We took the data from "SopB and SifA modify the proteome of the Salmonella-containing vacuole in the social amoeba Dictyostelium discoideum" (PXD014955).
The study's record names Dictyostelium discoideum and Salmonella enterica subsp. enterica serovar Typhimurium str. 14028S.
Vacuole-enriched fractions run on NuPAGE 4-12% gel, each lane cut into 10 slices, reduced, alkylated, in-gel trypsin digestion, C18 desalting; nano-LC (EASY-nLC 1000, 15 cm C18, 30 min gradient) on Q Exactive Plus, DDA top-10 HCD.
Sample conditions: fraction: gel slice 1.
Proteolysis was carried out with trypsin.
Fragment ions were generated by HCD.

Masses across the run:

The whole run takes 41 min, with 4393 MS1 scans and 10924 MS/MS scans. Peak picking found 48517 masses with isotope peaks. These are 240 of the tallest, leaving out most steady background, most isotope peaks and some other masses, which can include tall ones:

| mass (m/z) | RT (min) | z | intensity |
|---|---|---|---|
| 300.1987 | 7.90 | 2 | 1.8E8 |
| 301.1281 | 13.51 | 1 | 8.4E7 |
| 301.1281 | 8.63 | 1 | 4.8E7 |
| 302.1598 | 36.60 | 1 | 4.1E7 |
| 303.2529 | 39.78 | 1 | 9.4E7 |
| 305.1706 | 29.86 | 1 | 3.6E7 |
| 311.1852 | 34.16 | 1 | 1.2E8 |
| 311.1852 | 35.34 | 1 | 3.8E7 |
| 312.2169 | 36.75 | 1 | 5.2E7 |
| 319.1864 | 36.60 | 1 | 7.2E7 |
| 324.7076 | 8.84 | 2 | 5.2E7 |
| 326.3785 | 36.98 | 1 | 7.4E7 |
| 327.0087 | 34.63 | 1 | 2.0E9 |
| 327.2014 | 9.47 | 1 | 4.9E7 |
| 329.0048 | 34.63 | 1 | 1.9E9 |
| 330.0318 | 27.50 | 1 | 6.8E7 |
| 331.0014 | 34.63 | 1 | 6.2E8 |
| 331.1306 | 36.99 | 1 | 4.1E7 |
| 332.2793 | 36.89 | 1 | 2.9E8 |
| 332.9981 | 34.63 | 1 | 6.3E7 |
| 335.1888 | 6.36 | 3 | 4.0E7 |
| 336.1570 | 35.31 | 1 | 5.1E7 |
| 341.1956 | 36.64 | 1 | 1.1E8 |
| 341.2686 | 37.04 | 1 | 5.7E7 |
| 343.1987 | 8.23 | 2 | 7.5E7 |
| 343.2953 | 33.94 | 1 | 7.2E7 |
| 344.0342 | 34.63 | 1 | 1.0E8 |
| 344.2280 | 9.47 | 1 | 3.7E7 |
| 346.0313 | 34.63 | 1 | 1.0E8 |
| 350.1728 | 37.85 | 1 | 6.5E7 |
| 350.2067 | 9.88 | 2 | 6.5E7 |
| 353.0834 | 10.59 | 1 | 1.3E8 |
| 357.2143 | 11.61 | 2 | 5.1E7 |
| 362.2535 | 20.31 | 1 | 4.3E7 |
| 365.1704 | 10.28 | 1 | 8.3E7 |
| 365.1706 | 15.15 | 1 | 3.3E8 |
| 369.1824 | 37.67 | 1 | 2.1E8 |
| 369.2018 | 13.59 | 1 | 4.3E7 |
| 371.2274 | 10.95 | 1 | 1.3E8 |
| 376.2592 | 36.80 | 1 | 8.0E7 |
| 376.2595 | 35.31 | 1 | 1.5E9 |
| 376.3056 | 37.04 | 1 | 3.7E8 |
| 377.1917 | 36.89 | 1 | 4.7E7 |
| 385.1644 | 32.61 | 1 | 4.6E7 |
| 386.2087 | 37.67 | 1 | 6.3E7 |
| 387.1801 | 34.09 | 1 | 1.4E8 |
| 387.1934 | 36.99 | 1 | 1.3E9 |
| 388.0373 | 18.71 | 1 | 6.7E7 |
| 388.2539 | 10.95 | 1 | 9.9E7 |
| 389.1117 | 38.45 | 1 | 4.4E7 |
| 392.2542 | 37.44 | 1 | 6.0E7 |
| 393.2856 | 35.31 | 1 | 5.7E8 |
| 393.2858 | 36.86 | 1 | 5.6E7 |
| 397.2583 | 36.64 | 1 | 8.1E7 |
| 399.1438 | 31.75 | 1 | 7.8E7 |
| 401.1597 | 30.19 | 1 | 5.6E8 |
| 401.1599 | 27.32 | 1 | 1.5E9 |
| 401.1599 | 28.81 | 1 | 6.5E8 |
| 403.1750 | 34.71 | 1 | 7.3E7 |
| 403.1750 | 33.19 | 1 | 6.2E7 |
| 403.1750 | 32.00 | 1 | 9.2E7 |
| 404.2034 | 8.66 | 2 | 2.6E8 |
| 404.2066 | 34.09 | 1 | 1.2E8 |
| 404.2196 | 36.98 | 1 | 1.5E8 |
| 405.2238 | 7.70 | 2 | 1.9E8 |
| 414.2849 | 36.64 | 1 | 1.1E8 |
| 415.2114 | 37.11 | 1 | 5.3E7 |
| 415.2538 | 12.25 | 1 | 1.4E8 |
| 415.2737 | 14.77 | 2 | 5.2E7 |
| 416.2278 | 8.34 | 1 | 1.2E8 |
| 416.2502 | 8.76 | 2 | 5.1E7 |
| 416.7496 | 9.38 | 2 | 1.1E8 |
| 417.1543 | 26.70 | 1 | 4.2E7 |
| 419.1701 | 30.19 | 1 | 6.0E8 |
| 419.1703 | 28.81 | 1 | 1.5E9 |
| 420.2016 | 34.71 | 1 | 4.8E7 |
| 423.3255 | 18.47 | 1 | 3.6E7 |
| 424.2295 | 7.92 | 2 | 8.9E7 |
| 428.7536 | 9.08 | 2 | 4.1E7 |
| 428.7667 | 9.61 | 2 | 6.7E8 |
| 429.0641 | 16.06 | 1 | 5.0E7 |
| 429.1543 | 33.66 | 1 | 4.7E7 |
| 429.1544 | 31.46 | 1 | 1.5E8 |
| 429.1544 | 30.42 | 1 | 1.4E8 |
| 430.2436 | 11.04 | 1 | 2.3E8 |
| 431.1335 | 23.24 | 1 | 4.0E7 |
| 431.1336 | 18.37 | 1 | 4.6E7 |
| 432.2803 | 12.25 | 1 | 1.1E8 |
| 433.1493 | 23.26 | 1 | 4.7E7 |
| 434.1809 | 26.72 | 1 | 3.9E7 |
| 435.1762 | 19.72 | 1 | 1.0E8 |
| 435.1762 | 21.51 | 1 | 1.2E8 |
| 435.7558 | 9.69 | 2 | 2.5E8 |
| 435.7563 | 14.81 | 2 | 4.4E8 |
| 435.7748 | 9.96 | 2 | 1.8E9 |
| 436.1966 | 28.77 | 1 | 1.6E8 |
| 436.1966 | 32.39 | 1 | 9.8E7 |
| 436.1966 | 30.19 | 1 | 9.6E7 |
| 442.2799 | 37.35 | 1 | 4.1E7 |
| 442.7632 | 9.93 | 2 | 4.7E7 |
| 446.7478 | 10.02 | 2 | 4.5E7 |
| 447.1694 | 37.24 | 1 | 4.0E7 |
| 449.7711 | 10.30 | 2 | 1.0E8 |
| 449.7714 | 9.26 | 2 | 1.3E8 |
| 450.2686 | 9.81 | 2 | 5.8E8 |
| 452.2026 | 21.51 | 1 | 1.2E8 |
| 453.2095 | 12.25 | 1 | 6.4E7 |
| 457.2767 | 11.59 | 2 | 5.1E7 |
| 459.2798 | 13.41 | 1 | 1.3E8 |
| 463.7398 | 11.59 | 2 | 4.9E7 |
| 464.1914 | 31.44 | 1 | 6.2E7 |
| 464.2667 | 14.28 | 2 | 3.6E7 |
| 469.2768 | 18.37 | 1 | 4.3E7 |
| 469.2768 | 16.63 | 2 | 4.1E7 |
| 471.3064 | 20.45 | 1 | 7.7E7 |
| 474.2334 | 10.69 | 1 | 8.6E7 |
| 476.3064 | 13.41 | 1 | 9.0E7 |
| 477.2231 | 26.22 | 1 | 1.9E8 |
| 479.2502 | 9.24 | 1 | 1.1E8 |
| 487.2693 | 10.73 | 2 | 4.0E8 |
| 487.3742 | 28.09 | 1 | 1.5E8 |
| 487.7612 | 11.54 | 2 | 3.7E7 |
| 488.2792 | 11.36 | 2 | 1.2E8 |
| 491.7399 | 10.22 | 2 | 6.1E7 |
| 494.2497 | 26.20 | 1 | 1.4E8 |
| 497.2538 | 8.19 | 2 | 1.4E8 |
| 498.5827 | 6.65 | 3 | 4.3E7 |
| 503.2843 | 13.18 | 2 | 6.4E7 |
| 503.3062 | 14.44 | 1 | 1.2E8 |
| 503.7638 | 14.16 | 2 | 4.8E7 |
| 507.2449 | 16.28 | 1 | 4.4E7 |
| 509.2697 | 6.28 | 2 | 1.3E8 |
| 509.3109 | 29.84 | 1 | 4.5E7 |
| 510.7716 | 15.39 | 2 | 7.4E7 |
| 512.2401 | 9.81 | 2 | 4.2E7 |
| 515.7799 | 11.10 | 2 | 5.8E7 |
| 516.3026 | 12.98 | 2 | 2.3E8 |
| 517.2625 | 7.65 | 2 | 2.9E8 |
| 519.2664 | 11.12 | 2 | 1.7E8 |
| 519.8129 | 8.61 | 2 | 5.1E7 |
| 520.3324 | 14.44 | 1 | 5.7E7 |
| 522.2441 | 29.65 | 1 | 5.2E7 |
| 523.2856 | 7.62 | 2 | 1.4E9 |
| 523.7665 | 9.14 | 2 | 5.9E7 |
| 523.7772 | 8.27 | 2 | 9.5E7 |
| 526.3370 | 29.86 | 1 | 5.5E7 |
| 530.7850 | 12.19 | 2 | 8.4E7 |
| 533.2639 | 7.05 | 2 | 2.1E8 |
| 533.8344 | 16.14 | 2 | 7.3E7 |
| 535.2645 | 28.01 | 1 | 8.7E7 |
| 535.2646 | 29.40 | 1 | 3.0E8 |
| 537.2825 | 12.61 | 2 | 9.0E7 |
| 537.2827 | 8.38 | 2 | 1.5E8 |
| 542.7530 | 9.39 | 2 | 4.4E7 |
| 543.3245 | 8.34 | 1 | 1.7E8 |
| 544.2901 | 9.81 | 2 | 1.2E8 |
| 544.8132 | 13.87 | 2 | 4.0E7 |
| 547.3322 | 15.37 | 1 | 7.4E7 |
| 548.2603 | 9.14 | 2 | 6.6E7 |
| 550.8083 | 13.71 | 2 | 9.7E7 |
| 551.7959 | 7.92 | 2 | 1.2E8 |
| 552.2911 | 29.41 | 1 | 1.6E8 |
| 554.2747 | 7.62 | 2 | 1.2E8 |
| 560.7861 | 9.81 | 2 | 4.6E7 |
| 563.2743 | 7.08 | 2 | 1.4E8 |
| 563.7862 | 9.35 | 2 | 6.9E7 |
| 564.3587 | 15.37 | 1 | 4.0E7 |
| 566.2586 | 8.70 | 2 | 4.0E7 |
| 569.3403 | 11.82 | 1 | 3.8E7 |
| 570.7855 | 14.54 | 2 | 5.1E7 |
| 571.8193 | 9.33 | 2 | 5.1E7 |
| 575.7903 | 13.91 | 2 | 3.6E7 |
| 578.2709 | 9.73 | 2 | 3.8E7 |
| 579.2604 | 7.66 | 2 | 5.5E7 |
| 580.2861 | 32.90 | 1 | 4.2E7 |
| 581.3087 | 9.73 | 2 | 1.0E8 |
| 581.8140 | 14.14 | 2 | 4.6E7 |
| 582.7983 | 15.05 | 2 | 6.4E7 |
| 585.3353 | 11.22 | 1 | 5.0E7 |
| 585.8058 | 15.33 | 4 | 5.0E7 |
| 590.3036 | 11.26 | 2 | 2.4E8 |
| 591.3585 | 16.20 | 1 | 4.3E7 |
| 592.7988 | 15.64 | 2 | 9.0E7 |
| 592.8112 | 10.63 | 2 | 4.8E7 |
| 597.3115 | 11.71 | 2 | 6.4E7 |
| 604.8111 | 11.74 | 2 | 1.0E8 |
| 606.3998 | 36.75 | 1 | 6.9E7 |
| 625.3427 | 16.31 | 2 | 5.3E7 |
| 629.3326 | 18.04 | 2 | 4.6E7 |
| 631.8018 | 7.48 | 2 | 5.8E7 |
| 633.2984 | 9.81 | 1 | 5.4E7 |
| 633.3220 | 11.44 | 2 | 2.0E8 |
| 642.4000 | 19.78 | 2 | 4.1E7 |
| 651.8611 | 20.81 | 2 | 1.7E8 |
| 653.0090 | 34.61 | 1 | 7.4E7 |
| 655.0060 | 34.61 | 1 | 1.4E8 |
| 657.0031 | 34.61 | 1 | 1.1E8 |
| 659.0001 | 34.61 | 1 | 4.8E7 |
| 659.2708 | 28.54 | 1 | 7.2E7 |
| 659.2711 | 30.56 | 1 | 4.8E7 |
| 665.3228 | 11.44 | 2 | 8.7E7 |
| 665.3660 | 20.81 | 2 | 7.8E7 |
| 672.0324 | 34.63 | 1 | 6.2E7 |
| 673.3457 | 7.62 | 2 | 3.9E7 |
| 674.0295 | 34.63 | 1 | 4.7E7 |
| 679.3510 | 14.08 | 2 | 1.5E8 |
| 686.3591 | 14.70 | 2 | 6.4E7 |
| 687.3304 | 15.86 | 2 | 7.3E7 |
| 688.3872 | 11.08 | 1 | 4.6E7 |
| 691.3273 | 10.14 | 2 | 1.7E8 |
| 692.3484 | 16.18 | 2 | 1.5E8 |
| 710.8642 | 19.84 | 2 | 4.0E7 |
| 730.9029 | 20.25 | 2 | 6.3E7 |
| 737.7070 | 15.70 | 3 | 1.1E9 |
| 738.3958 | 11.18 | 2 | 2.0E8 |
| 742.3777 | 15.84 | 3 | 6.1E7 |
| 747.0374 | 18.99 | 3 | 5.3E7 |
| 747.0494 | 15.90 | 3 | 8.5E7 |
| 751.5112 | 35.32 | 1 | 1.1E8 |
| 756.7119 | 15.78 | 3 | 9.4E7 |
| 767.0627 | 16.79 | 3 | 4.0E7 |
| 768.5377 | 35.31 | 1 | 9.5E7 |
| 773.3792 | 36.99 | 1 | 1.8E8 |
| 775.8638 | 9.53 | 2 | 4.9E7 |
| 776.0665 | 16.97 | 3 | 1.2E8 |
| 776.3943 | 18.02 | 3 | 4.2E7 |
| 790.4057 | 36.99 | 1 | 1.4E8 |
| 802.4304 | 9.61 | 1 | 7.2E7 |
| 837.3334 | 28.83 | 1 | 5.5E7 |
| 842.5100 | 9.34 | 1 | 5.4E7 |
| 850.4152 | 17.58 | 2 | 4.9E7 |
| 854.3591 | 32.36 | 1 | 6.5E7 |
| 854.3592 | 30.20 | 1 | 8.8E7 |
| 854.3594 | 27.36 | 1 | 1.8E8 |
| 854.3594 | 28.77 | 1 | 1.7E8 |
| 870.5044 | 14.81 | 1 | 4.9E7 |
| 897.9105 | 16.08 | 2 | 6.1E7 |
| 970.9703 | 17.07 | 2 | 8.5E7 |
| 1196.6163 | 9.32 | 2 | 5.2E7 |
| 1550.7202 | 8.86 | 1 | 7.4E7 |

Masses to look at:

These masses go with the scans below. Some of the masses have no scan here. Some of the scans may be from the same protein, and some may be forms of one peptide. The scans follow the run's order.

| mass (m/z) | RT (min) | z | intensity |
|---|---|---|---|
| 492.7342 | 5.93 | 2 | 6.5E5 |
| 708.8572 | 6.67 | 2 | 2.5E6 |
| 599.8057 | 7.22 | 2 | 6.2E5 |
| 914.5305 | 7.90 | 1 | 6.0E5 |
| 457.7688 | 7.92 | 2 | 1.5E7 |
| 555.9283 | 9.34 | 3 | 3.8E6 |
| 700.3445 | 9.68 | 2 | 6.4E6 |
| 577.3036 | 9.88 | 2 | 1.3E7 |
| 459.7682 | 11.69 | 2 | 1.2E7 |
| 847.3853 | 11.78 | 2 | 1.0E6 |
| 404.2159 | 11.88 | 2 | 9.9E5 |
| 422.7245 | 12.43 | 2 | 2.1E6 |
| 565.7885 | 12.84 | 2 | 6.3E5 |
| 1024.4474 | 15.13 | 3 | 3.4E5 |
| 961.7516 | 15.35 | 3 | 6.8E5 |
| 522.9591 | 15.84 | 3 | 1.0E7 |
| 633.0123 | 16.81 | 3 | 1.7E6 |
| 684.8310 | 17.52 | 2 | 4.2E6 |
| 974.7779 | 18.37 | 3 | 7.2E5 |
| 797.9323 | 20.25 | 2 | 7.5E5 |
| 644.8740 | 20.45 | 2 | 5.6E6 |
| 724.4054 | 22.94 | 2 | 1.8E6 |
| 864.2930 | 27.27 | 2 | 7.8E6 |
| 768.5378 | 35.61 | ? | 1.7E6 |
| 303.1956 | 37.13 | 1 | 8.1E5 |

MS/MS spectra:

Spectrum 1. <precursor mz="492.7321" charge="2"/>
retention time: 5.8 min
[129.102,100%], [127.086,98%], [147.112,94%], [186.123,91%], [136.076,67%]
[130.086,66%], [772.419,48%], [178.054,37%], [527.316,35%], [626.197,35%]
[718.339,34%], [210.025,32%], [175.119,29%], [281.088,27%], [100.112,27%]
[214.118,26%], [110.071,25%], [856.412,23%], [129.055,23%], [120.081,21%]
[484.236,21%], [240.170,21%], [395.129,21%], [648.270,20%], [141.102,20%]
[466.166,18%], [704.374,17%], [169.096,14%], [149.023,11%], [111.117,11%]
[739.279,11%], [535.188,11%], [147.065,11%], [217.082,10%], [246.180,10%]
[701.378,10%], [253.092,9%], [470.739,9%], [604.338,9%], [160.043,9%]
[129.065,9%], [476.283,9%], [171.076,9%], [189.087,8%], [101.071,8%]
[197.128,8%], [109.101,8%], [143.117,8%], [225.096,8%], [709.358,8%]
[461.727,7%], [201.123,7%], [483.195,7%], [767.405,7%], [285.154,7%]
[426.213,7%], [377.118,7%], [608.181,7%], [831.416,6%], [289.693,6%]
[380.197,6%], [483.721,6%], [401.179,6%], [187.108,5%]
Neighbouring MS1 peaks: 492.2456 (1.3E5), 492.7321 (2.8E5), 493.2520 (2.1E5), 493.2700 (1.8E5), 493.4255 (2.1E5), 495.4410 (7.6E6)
Sequences that fit:
1. (fo)-DHNAC(cam)LVK, probability 80%
Protein: Delta(14)-sterol reductase (erg24, Q54PP1), if the peptide is right
Assignments:
110.071,immonium H
129.102,y1-H2O
130.086,y1-NH3
147.112,y1
246.180,y2
253.092,a2
281.088,b2
377.118,b3-H2O
395.129,b3
466.166,b4
483.721,p-H2O++
608.181,b5-H2O
626.197,b5
704.374,y6
739.279,b6

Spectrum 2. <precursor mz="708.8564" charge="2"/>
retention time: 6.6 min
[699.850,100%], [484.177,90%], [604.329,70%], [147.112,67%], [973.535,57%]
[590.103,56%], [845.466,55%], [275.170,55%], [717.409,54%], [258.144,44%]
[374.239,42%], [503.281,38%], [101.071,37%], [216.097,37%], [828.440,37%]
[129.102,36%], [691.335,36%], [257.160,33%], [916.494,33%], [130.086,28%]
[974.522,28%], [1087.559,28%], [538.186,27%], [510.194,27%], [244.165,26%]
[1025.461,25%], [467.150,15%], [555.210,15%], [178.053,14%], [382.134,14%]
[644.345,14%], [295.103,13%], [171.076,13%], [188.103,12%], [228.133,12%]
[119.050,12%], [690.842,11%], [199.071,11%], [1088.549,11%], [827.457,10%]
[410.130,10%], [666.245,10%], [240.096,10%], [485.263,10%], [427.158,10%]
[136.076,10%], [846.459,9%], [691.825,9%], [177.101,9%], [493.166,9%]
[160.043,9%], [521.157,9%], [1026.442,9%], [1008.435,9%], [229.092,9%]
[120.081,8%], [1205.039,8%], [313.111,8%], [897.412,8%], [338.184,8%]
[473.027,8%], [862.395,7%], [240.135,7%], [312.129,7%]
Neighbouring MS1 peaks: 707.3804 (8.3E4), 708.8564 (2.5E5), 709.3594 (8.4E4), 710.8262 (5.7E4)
Sequences that fit:
1. QSNNGAQLTEVQK, probability 99%
Protein: Delta(14)-sterol reductase (erg24, Q54PP1)
Assignments:
101.071,a1
129.102,y1-H2O
130.086,y1-NH3
147.112,y1
188.103,a2
199.071,b2-NH3
216.097,b2
228.133,int. VQ
229.092,int. NN
257.160,y2-H2O
258.144,y2-NH3
275.170,y2
312.129,b3-H2O
313.111,b3-NH3
374.239,y3
427.158,b4-NH3
484.177,b5-NH3
503.281,y4
555.210,b6-NH3
604.329,y5
699.850,p-H2O++
717.409,y6
827.457,y7-H2O
828.440,y7-NH3
845.466,y7
973.535,y9
1025.461,b10-H2O
1026.442,b10-NH3

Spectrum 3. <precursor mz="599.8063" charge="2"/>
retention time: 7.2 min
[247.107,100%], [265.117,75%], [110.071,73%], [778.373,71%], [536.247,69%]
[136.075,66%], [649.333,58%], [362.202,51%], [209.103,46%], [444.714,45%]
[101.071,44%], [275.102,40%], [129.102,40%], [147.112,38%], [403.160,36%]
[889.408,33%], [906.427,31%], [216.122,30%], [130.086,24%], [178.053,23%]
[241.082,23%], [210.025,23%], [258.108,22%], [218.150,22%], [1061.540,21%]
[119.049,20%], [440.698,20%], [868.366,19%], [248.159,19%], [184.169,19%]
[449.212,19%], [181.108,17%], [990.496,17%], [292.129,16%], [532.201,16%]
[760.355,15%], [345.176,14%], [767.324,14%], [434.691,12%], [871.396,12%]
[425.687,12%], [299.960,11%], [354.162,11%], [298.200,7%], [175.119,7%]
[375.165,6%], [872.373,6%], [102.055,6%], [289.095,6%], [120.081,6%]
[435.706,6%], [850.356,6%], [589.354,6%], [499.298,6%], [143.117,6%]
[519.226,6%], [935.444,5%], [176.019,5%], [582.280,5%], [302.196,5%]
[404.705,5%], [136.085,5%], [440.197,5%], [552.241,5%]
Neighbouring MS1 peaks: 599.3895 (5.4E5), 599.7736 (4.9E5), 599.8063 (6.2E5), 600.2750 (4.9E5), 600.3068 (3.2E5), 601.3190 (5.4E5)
Sequences that fit:
1. HADDITNTLAK, probability 99%
Protein: Transmembrane protein 120 homolog (tmem120, Q54IK2)
Assignments:
110.071,immonium H
129.102,y1-H2O
130.086,y1-NH3
147.112,y1
181.108,a2
209.103,b2
218.150,y2
375.165,b7-H2O++
425.687,b8-H2O++
434.691,b8++
552.241,b5
767.324,b7
850.356,b8-H2O
868.366,b8
990.496,y9
1061.540,y10

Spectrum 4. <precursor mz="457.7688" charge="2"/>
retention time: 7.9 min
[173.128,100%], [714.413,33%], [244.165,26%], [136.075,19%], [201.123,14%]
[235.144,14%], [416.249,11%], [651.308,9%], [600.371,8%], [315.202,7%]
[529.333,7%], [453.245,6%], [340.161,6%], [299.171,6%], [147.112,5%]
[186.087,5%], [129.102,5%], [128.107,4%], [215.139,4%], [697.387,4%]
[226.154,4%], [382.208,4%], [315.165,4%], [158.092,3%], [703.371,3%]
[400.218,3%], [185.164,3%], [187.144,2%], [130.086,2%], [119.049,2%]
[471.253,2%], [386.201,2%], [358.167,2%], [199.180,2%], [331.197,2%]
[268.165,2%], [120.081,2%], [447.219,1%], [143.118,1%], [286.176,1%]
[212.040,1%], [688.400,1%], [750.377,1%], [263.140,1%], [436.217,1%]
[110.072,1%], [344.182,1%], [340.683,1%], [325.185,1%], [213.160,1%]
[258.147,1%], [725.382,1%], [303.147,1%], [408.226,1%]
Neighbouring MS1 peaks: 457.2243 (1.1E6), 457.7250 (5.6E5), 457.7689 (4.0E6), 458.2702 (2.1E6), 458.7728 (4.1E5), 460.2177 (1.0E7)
Sequences that fit:
1. SINAITAPK, probability 99%
Protein: EGF-like domain-containing protein (DDB_G0270488, Q55E77)
Assignments:
129.102,y1-H2O
130.086,y1-NH3
147.112,y1
158.092,int. NA-CO
173.128,a2
186.087,int. NA
187.144,int. IT-CO
201.123,b2
215.139,int. IT
226.154,y2-H2O
244.165,y2
268.165,int. AIT-H2O
286.176,int. AIT
299.171,int. INA
315.165,b3
315.202,y3
386.201,b4
400.218,int. NAIT
416.249,y4
529.333,y5
600.371,y6
697.387,y7-NH3
714.413,y7

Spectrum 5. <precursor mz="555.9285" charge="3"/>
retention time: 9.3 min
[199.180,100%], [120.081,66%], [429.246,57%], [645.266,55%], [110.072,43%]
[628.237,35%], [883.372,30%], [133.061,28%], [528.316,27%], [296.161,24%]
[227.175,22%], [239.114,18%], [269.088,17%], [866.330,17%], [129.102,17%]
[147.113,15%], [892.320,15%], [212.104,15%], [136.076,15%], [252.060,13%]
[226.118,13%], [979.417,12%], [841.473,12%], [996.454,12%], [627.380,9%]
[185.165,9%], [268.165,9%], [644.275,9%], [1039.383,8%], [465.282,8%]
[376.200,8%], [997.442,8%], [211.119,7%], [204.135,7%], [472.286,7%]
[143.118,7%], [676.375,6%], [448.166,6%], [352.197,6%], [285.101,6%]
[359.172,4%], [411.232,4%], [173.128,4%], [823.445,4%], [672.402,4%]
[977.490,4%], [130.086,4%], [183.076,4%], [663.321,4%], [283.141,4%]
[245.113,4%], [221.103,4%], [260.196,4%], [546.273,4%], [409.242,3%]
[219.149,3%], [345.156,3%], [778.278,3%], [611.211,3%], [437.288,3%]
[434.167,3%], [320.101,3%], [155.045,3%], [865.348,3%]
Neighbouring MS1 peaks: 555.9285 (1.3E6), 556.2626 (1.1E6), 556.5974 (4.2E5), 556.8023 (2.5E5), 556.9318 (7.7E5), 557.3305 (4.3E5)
Sequences that fit:
1. M(ox)HYQSDNFVVPQGK, probability 99%
Protein: EGF-like domain-containing protein (DDB_G0270488, Q55E77)
Assignments:
110.072,immonium H
120.081,immonium F
129.102,y1-H2O
130.086,y1-NH3
136.076,immonium Y
147.113,y1
204.135,y2
221.103,b2-CH4SO
283.141,int. PQG
285.101,b2
411.232,y4-H2O
429.246,y4
448.166,b3
528.316,y5
627.380,y6
778.278,b6
892.320,b7
1039.383,b8

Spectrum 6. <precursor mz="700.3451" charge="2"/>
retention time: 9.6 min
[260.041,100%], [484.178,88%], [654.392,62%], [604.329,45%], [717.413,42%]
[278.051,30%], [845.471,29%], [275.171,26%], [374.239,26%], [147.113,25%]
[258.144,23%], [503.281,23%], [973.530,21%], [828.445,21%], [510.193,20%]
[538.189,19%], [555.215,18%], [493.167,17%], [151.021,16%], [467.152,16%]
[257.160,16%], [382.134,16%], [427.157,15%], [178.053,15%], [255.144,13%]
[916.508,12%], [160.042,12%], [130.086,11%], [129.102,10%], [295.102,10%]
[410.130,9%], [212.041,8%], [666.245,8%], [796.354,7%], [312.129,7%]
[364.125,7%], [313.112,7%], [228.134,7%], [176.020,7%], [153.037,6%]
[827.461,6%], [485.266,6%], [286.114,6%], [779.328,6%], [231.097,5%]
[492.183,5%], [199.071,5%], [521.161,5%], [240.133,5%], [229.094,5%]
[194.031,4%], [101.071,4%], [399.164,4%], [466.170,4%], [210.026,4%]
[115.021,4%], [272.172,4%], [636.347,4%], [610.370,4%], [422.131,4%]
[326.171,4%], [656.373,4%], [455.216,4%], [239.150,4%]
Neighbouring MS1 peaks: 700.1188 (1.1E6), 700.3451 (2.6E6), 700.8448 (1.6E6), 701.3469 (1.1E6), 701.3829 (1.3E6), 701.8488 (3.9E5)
Against scan 2, the neutral mass is about 17.02 Da lighter. The peaks in common include scan 2's y1, y2, y3, y4, y5, y6, y7 and y9. Moved by the same mass: scan 2's b2 to 199.071.
Sequences that fit:
1. (pyro)-QSNNGAQLTEVQK, probability 99%
Protein: Delta(14)-sterol reductase (erg24, Q54PP1)
Assignments:
101.071,immonium Q
129.102,y1-H2O
130.086,y1-NH3
147.113,y1
199.071,b2
228.134,int. VQ
229.094,int. NN
231.097,int. TE
257.160,y2-H2O
258.144,y2-NH3
275.171,y2
286.114,int. NNG
295.102,b3-H2O
313.112,b3
374.239,y3
399.164,a4
410.130,b4-NH3
427.157,b4
466.170,b5-H2O
467.152,b5-NH3
484.178,b5
485.266,y4-H2O
503.281,y4
538.189,b6-NH3
555.215,b6
604.329,y5
666.245,b7-NH3
717.413,y6
779.328,b8-NH3
796.354,b8
827.461,y7-H2O
828.445,y7-NH3
845.471,y7
916.508,y8
973.530,y9

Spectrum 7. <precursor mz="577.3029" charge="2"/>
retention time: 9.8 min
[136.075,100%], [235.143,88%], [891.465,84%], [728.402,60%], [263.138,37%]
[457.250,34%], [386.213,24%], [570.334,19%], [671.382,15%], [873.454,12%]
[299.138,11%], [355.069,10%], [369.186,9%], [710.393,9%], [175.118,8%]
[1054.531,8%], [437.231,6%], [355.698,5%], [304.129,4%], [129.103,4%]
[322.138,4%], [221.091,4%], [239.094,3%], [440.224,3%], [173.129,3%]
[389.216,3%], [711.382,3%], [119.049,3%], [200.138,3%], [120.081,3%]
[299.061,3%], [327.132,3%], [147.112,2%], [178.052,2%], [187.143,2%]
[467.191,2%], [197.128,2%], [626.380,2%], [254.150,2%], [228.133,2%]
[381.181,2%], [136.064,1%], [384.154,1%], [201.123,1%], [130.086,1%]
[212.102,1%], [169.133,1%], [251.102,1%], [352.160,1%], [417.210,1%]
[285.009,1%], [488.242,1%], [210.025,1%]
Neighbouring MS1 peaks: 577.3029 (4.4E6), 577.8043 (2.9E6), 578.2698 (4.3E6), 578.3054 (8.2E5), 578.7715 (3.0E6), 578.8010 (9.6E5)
Sequences that fit:
1. VYYGTIAPNR, probability 99%
Protein: EGF-like domain-containing protein (DDB_G0270488, Q55E77)
Assignments:
136.075,immonium Y
175.118,y1
212.102,int. PN
221.091,int. YG
235.143,a2
263.138,b2
299.138,int. YY-CO
304.129,int. YGT-H2O
322.138,int. YGT
327.132,int. YY
355.698,y7-H2O++
369.186,y3-NH3
384.154,int. YYG
386.213,y3
437.231,y8-H2O++
440.224,y4-NH3
457.250,y4
570.334,y5
671.382,y6
710.393,y7-H2O
711.382,y7-NH3
728.402,y7
873.454,y8-H2O
891.465,y8
1054.531,y9

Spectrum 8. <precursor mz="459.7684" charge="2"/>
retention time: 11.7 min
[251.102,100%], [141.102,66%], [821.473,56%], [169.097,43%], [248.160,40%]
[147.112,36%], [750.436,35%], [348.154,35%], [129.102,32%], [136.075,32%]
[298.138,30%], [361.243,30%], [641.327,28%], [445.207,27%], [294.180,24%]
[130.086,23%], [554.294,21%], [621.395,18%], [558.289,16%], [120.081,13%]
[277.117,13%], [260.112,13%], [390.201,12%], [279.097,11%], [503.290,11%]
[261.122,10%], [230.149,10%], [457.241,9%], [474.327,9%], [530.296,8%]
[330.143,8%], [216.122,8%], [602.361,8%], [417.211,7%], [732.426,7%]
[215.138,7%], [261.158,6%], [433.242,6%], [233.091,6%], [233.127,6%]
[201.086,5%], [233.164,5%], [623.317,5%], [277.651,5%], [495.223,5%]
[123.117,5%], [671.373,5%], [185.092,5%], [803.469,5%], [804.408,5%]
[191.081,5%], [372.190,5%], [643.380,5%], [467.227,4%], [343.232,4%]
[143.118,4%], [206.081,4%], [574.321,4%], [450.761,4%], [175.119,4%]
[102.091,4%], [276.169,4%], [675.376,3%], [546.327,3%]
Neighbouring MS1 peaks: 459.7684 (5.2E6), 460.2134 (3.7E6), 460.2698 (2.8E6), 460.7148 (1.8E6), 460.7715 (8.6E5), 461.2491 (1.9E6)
Sequences that fit:
1. PAEFILTK, probability 99%
Protein: Delta(14)-sterol reductase (erg24, Q54PP1)
Assignments:
120.081,immonium F
129.102,y1-H2O
130.086,y1-NH3
141.102,a2
147.112,y1
169.097,b2
201.086,int. AE
215.138,int. LT
230.149,y2-H2O
233.164,int. FI-CO
248.160,y2
261.158,int. FI
277.117,int. EF
298.138,b3
330.143,int. AEF-H2O
343.232,y3-H2O
348.154,int. AEF
361.243,y3
372.190,int. EFI-H2O
390.201,int. EFI
417.211,a4
445.207,b4
450.761,p-H2O++
474.327,y4
530.296,a5
558.289,b5
621.395,y5
643.380,a6
671.373,b6
732.426,y6-H2O
750.436,y6
803.469,y7-H2O
821.473,y7

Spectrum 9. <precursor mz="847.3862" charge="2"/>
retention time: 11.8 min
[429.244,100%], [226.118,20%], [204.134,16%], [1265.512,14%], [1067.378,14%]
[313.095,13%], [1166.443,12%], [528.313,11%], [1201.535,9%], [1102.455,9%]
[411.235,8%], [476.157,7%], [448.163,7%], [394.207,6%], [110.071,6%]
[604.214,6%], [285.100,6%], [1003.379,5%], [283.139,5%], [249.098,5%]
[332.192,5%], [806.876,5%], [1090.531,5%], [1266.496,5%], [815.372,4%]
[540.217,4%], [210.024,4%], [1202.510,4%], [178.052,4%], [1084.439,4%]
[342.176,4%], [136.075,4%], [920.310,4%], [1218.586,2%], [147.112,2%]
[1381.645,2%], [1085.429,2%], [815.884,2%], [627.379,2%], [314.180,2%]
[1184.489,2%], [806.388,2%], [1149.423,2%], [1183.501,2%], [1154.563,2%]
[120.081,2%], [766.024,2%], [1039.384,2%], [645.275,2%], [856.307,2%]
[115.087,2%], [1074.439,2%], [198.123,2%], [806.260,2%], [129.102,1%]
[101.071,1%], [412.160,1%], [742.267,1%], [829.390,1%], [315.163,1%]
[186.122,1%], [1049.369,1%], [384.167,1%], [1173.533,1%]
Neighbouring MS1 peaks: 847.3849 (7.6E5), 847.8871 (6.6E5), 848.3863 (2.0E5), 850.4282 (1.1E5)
Relative to scan 5, the neutral mass is about 27.99 Da heavier. Shared peaks include that scan's y1, y2, y4, y5 and y6. Moved by the same mass: that scan's b2 to 313.095, b3 to 476.157, b7 to 920.310, b8 to 1067.378.
Sequences that fit:
1. (fo)-M(ox)HYQSDNFVVPQGK, probability 80%
Protein: EGF-like domain-containing protein (DDB_G0270488, Q55E77), if the peptide is right
Assignments:
101.071,immonium Q
110.071,immonium H
120.081,immonium F
129.102,y1-H2O
136.075,immonium Y
147.112,y1
186.122,y2-H2O
198.123,int. PQ-CO
204.134,y2
226.118,int. PQ
249.098,b2-CH4SO
283.139,int. PQG
285.100,a2
313.095,b2
314.180,y3-H2O
315.163,y3-NH3
332.192,y3
411.235,y4-H2O
412.160,b3-CH4SO
429.244,y4
448.163,a3
476.157,b3
528.313,y5
540.217,b4-CH4SO
604.214,b4
627.379,y6
920.310,b7
1003.379,b8-CH4SO
1039.384,a8
1049.369,b8-H2O
1067.378,b8
1090.531,y10
1102.455,b9-CH4SO
1149.423,b9-NH3
1166.443,b9
1265.512,b10

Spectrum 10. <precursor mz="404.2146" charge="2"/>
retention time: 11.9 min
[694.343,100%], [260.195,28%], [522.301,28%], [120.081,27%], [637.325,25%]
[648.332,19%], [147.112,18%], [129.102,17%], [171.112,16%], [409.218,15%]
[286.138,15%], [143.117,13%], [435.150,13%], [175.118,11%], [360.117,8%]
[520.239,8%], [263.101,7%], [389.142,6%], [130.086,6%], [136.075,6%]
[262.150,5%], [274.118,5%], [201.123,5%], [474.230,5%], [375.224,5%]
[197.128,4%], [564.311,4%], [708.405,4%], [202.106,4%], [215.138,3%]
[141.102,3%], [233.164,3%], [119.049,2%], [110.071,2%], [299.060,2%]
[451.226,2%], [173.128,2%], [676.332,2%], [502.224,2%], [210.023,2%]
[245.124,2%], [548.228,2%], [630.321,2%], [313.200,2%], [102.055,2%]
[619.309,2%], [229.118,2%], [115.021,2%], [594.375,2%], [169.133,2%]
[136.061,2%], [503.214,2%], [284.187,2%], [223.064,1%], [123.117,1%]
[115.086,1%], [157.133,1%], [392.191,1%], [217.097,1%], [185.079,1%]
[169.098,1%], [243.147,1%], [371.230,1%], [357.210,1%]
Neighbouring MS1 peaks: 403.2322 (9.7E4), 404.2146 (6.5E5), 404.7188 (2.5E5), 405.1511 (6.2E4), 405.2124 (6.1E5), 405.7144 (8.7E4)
Sequences that fit:
1. IGS(fo)FDLK, probability 90%
Protein: Delta(14)-sterol reductase (erg24, Q54PP1)
Assignments:
120.081,immonium F
129.102,y1-H2O
130.086,y1-NH3
143.117,a2
147.112,y1
171.112,b2
201.123,int. DL-CO
229.118,int. DL
260.195,y2
263.101,int. S(fo)F
286.138,b3
357.210,y3-H2O
375.224,y3
435.150,int. GS(fo)FD
520.239,a5
522.301,y4
548.228,b5
619.309,y5-H2O
637.325,y5
676.332,y6-H2O
694.343,y6

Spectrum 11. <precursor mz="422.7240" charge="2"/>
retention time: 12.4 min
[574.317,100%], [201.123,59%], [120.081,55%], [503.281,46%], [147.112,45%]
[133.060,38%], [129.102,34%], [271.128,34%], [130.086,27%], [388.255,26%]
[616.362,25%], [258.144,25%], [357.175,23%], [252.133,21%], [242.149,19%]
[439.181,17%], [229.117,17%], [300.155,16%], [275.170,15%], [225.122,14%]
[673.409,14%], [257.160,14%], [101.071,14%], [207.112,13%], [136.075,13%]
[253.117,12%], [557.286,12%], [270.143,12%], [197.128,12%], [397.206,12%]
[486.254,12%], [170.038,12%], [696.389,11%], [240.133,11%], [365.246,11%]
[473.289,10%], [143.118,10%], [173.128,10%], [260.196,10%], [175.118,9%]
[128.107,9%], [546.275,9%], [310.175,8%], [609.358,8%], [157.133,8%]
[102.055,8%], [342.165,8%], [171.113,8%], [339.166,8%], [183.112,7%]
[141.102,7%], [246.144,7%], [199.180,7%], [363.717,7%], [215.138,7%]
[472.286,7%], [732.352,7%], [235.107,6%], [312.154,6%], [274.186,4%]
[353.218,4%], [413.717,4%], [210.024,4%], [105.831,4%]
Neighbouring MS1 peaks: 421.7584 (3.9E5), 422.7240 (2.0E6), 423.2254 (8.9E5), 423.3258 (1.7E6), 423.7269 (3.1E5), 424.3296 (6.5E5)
Sequences that fit:
1. (fo)-ELADLQK, probability 80%
Protein: Delta(14)-sterol reductase (erg24, Q54PP1), if the peptide is right
Assignments:
101.071,immonium Q
102.055,immonium E
129.102,y1-H2O
130.086,y1-NH3
147.112,y1
253.117,b2-H2O
257.160,y2-H2O
258.144,y2-NH3
271.128,b2
275.170,y2
300.155,int. LAD
342.165,b3
357.175,int. DLQ
388.255,y3
413.717,p-H2O++
439.181,b4-H2O
486.254,y4-NH3
503.281,y4
557.286,y5-NH3
574.317,y5

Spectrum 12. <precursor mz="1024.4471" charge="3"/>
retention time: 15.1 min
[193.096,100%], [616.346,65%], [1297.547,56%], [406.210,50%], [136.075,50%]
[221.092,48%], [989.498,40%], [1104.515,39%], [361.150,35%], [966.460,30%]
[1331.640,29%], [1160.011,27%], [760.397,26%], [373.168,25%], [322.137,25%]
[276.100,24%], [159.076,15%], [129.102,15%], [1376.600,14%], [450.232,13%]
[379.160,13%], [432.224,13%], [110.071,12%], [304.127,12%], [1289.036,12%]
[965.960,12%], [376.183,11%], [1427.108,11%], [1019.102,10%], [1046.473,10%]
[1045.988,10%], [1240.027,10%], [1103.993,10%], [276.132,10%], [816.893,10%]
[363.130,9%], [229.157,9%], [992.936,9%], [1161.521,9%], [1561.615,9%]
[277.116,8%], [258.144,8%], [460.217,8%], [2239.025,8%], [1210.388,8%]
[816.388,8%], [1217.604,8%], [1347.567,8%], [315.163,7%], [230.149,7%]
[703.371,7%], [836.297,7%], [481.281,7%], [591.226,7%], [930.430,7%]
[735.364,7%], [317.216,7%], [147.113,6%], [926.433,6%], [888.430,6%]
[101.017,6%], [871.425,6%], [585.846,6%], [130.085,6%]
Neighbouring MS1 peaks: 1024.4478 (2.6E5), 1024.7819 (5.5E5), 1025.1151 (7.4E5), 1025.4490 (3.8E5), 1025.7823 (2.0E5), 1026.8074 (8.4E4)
Sequences that fit:
1. GYTGVDC(cam)NNC(cam)ALDYHNIDTQGSPIC(cam)VK, probability 99%
Protein: EGF-like domain-containing protein (DDB_G0270488, Q55E77)
Assignments:
110.071,immonium H
129.102,y1-H2O
130.085,y1-NH3
136.075,immonium Y
147.113,y1
159.076,int. TG
193.096,a2
221.092,b2
229.157,y2-NH3
258.144,int. TGV
304.127,b3-H2O
322.137,b3
361.150,b4-H2O
373.168,int. TGVD
379.160,b4
406.210,y3
460.217,b5-H2O
616.346,y5
703.371,y6
760.397,y7
816.388,y14++
816.893,y14++ M+1
871.425,y8-NH3
930.430,y16++
965.960,y17++
989.498,y9
1045.988,y18++
1104.515,y10
1160.011,y20++
1217.604,y11
1240.027,y21++
1289.036,y22-NH3++
1297.547,y22++
1331.640,y12

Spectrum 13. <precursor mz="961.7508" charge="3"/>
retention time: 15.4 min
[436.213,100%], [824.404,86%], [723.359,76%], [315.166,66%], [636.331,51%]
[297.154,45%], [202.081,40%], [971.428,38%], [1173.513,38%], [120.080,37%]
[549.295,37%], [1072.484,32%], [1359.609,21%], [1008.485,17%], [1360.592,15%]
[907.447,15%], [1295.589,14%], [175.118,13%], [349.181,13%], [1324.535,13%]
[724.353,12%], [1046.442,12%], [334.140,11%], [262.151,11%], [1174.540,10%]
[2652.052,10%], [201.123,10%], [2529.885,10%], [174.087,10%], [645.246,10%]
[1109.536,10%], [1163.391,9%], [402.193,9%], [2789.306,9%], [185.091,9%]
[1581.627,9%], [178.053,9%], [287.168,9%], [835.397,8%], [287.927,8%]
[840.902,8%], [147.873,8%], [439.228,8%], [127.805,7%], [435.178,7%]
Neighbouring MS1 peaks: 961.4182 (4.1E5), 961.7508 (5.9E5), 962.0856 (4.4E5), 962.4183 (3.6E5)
Sequences that fit:
1. NSISTGDWNAENSFGETTM(ox)TSSISSSR selected as M+1, probability 98%
Protein: EGF-like domain-containing protein (DDB_G0270488, Q55E77)
Assignments:
120.080,immonium F
174.087,a2
175.118,y1
201.123,int. SI
202.081,b2
262.151,y2
287.168,a3
297.154,b3-H2O
315.166,b3
334.140,int. FGE
349.181,y3
402.193,b4
436.213,y4
549.295,y5
636.331,y6
723.359,y7
824.404,y8
907.447,y9-CH4SO
971.428,y9
1008.485,y10-CH4SO
1046.442,b10
1072.484,y10
1109.536,y11-CH4SO
1173.513,y11
1359.609,y13

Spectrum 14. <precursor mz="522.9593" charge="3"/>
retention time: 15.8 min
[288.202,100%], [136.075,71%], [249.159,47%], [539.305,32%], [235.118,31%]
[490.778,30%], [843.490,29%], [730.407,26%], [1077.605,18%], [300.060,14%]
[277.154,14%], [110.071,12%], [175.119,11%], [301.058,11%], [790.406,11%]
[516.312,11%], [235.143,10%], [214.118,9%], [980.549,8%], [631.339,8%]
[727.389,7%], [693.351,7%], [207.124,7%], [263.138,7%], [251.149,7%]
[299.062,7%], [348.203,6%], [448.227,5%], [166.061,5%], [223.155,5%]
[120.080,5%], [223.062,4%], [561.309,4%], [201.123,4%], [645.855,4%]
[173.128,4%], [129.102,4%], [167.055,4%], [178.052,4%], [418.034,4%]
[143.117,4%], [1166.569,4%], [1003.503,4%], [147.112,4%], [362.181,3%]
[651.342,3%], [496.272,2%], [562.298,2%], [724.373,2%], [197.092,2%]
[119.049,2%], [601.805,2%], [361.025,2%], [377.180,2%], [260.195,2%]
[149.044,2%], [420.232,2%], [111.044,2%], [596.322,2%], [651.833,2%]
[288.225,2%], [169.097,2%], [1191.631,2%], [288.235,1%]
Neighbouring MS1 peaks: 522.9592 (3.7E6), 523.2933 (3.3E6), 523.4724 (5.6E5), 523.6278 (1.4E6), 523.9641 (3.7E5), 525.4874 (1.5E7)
Sequences that fit:
1. IYVNPHIVDIDIR, probability 99%
Protein: EGF-like domain-containing protein (DDB_G0270488, Q55E77)
Assignments:
110.071,immonium H
136.075,immonium Y
175.119,y1
207.124,int. PH-CO
214.118,int. VN
223.155,int. HI-CO
235.118,int. PH
235.143,int. YV-CO
249.159,a2
251.149,int. HI
263.138,int. YV
277.154,b2
288.202,y2
348.203,int. PHI
377.180,int. YVN
448.227,int. VNPH
490.778,y8++
516.312,y4
539.305,y9++
562.298,int. PHIVD
596.322,y10++
631.339,y5
645.855,y11++
724.373,b6
727.389,y12++
730.407,y6
843.490,y7
980.549,y8
1077.605,y9

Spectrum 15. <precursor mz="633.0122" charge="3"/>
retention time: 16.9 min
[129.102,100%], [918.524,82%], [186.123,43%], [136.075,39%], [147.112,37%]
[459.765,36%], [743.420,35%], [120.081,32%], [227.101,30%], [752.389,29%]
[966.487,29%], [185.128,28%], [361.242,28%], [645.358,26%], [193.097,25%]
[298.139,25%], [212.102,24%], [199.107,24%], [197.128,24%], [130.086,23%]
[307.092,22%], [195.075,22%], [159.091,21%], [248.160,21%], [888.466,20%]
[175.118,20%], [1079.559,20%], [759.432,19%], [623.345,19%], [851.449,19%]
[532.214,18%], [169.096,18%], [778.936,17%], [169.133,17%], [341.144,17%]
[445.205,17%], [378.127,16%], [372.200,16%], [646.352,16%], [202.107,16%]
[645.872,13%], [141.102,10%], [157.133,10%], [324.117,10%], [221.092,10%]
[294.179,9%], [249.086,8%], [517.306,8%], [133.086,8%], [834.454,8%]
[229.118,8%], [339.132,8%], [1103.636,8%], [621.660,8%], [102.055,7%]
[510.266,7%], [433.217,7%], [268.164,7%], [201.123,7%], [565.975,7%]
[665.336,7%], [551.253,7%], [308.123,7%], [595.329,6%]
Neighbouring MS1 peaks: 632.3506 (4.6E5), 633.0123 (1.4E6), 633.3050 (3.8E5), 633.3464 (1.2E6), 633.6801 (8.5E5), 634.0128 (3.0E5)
Compared with scan 8, this peptide measures about 978.49 Da heavier. Shared peaks include scan 8's y1, y2 and y3.
Sequences that fit:
1. NPEAPVWGKPAEFILTK, probability 99%
Protein: Delta(14)-sterol reductase (erg24, Q54PP1)
Assignments:
102.055,immonium E
120.081,immonium F
129.102,y1-H2O
130.086,y1-NH3
147.112,y1
159.091,immonium W
195.075,b2-NH3
212.102,b2
248.160,y2
268.164,int. APV
298.139,int. PEA
324.117,b3-NH3
341.144,b3
361.242,y3
372.200,int. WGK
445.205,int. PAEF
459.765,y8++
645.358,y11++
743.420,y13++
778.936,y14++
834.454,y15-H2O++
918.524,y8
1103.636,y10

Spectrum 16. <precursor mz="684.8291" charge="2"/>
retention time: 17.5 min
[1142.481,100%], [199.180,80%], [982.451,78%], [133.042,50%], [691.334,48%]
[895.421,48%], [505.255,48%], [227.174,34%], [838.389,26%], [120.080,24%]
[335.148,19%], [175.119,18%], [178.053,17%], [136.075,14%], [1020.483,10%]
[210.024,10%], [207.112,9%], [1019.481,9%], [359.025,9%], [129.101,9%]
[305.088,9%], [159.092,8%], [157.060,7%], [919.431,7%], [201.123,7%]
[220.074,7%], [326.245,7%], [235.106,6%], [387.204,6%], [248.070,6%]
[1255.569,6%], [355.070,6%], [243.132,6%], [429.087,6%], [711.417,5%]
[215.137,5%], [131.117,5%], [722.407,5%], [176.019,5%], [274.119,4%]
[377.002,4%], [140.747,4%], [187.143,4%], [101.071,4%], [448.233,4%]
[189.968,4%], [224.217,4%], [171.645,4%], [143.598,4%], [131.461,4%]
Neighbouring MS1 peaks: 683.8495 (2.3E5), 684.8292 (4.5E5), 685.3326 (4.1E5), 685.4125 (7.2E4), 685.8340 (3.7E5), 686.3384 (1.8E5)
Sequences that fit:
1. LLC(cam)SGFWGIC(cam)R, probability 99%
Protein: Delta(14)-sterol reductase (erg24, Q54PP1)
Assignments:
120.080,immonium F
133.042,immonium C(cam)
159.092,immonium W
175.119,y1
199.180,a2
220.074,int. C(cam)S-CO
227.174,b2
248.070,int. C(cam)S
274.119,int. LC(cam)
305.088,int. C(cam)SG
335.148,y2
387.204,b3
448.233,y3
505.255,y4
691.334,y5
838.389,y6
895.421,y7
982.451,y8
1142.481,y9
1255.569,y10

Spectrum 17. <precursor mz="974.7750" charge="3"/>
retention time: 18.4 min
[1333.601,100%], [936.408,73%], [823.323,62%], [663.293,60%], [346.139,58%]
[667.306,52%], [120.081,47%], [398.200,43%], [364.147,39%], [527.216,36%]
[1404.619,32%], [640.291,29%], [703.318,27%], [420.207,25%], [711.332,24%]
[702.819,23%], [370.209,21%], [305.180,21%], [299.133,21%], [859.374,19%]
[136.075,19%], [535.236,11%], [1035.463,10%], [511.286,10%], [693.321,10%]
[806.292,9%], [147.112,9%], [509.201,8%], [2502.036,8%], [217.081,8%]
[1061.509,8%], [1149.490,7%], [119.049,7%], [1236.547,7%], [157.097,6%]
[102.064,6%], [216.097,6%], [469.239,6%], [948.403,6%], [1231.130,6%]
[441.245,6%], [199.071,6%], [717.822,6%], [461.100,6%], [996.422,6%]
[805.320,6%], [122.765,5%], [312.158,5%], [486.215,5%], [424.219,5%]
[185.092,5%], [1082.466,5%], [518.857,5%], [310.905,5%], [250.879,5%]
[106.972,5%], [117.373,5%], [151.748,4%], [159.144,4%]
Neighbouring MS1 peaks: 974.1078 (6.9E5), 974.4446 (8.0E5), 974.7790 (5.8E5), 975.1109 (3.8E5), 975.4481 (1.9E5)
Sequences that fit:
1. DTFYLASQSSSDTIAPSNVIC(cam)GADDGTK selected as M+2, probability 85%
2. DTFYLASQ(deam)SSSDTIAPSNVIC(cam)GADDGTK selected as M+1, probability 15%
Protein: EGF-like domain-containing protein (DDB_G0270488, Q55E77)
Assignments (first sequence):
120.081,immonium F
136.075,immonium Y
147.112,y1
157.097,int. PS-CO
185.092,int. PS
199.071,b2-H2O
216.097,int. SQ
217.081,b2
299.133,int. PSN
305.180,y3
346.139,b3-H2O
364.147,b3
398.200,int. PSNV
420.207,y4
424.219,int. FYL
509.201,b4-H2O
511.286,int. PSNVI
527.216,b4
535.236,y5
640.291,b5
663.293,y7
667.306,y13++
693.321,b6-H2O
702.819,y14++
703.318,y14++ M+1
711.332,b6
805.320,y8-H2O
806.292,y8-NH3
823.323,y8
936.408,y9
996.422,b9-NH3
1035.463,y10
1082.466,b10-H2O
1236.547,y12
1333.601,y13
1404.619,y14

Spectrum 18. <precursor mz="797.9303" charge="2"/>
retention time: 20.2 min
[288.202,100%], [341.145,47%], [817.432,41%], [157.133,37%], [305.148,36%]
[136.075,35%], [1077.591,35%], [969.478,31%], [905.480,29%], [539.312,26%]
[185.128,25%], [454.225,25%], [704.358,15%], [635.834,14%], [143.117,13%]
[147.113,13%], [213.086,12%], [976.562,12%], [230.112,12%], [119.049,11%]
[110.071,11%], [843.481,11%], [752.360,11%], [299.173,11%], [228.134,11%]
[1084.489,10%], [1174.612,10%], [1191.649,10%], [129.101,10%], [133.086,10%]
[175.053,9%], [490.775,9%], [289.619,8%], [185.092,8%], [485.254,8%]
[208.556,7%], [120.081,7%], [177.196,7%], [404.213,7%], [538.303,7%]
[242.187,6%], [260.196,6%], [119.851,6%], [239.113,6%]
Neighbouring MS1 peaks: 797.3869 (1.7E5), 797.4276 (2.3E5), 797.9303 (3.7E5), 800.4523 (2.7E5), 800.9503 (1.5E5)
Against scan 14, this peptide measures about 27.99 Da heavier. Recurring here: scan 14's y2, y7, y8++, y9 and y9++. Shifted by that mass: scan 14's b2 to 305.148, b6 to 752.360.
Sequences that fit:
1. (fo)-IYVNPHIVDIDIR, probability 80%
Protein: EGF-like domain-containing protein (DDB_G0270488, Q55E77), if the peptide is right
Assignments:
110.071,immonium H
136.075,immonium Y
288.202,y2
305.148,b2
404.213,b3
490.775,y8++
539.312,y9++
752.360,b6
843.481,y7
1077.591,y9
1174.612,b10-H2O
1191.649,y10

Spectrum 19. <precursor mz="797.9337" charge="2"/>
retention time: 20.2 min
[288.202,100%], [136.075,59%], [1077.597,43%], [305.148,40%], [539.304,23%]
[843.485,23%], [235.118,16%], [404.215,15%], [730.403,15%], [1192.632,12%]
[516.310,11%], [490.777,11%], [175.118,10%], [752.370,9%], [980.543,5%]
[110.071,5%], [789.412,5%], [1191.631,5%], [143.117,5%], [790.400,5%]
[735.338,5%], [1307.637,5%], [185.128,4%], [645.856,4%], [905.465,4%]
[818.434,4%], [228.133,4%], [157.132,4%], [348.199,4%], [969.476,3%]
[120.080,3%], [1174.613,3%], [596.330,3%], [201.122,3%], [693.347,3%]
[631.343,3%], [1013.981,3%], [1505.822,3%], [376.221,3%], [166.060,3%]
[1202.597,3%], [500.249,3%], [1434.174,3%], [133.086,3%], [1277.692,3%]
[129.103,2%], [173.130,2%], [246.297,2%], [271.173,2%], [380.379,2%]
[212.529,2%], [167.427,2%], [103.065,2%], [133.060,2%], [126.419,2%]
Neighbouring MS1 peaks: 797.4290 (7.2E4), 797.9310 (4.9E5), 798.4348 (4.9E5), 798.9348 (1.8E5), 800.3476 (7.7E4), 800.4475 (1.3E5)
Against scan 14, the neutral mass is about 28.00 Da heavier. The peaks in common include scan 14's y6, y7, y8, y8++, y9, y9++, y10++ and y11++. Moved by the same mass: that scan's b2 to 305.148, b6 to 752.370.
Sequences that fit:
1. (fo)-IYVNPHIVDIDIR, probability 85%
Protein: EGF-like domain-containing protein (DDB_G0270488, Q55E77)
Assignments:
110.071,immonium H
136.075,immonium Y
175.118,y1
235.118,int. PH
271.173,y2-NH3
288.202,y2
305.148,b2
348.199,int. PHI
376.221,a3
404.215,b3
490.777,y8++
500.249,b4-H2O
516.310,y4
539.304,y9++
596.330,y10++
631.343,y5
645.856,y11++
730.403,y6
735.338,b6-NH3
752.370,b6
789.412,p-NH3++
843.485,y7
980.543,y8
1077.597,y9
1174.613,b10-H2O
1191.631,y10
1192.632,b10
1307.637,b11

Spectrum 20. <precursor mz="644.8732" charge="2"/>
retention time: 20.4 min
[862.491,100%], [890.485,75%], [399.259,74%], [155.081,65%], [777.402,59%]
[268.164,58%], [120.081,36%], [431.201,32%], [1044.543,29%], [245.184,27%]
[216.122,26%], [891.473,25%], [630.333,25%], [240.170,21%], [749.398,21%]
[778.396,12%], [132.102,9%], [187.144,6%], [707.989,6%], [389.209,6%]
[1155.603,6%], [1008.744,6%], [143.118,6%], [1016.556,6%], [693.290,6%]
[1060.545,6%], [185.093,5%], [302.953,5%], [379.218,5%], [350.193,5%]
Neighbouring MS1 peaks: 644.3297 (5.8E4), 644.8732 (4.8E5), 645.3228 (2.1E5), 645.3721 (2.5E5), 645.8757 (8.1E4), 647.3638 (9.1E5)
Sequences that fit:
1. RVPYNFIPGLI, probability 99%
Protein: Delta(14)-sterol reductase (erg24, Q54PP1)
Assignments:
120.081,immonium F
132.102,y1
155.081,int. PG
245.184,y2
268.164,int. IPG
389.209,b6++
399.259,y4
630.333,b5
777.402,b6
862.491,a7
890.485,b7

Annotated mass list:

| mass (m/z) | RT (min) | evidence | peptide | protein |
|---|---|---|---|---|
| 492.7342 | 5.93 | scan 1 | (fo)-DHNAC(cam)LVK (uncertain) | erg24, if the peptide is right |
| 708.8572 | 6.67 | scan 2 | QSNNGAQLTEVQK | erg24 |
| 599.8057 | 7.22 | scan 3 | HADDITNTLAK | tmem120 |
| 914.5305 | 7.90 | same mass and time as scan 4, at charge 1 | SINAITAPK | EGF-like domain-containing protein (Q55E77) |
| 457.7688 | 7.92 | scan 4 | SINAITAPK | EGF-like domain-containing protein (Q55E77) |
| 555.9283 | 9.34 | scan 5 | M(ox)HYQSDNFVVPQGK | EGF-like domain-containing protein (Q55E77) |
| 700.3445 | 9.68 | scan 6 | (pyro)-QSNNGAQLTEVQK | erg24 |
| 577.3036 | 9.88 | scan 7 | VYYGTIAPNR | EGF-like domain-containing protein (Q55E77) |
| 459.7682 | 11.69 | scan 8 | PAEFILTK | erg24 |
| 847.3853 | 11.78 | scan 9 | (fo)-M(ox)HYQSDNFVVPQGK (uncertain) | EGF-like domain-containing protein (Q55E77), if the peptide is right |
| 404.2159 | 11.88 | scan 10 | IGS(fo)FDLK | erg24 |
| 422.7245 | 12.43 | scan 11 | (fo)-ELADLQK (uncertain) | erg24, if the peptide is right |
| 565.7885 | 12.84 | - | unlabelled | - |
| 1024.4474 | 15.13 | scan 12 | GYTGVDC(cam)NNC(cam)ALDYHNIDTQGSPIC(cam)VK | EGF-like domain-containing protein (Q55E77) |
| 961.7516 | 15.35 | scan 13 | NSISTGDWNAENSFGETTM(ox)TSSISSSR selected as M+1 | EGF-like domain-containing protein (Q55E77) |
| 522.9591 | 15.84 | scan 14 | IYVNPHIVDIDIR | EGF-like domain-containing protein (Q55E77) |
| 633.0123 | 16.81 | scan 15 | NPEAPVWGKPAEFILTK | erg24 |
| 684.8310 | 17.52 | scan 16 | LLC(cam)SGFWGIC(cam)R | erg24 |
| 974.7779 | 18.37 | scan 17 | DTFYLASQSSSDTIAPSNVIC(cam)GADDGTK selected as M+2 | EGF-like domain-containing protein (Q55E77) |
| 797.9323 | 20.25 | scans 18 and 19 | (fo)-IYVNPHIVDIDIR | EGF-like domain-containing protein (Q55E77) |
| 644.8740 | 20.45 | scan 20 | RVPYNFIPGLI | erg24 |
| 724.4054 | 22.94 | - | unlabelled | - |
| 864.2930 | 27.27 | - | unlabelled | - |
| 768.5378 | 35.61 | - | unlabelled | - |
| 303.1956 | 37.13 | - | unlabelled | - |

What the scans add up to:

- Scans 2, 6, 8, 10, 15, 16 and 20: 6 peptides of Delta(14)-sterol reductase (erg24, Q54PP1). These scans cover residues 13-25, 221-227, 360-376, 381-391 and 452-462 of its 462 residues. Scans 1 and 11 may belong here too.
- Scans 4, 5, 7, 12, 13, 14, 17 and 19: 7 peptides of EGF-like domain-containing protein (DDB_G0270488, Q55E77). These scans cover residues 2308-2321, 2339-2351, 2501-2510, 2683-2691, 3065-3091, 3183-3210 and 3274-3300 of its 3534 residues. Scans 9 and 18 may belong here too.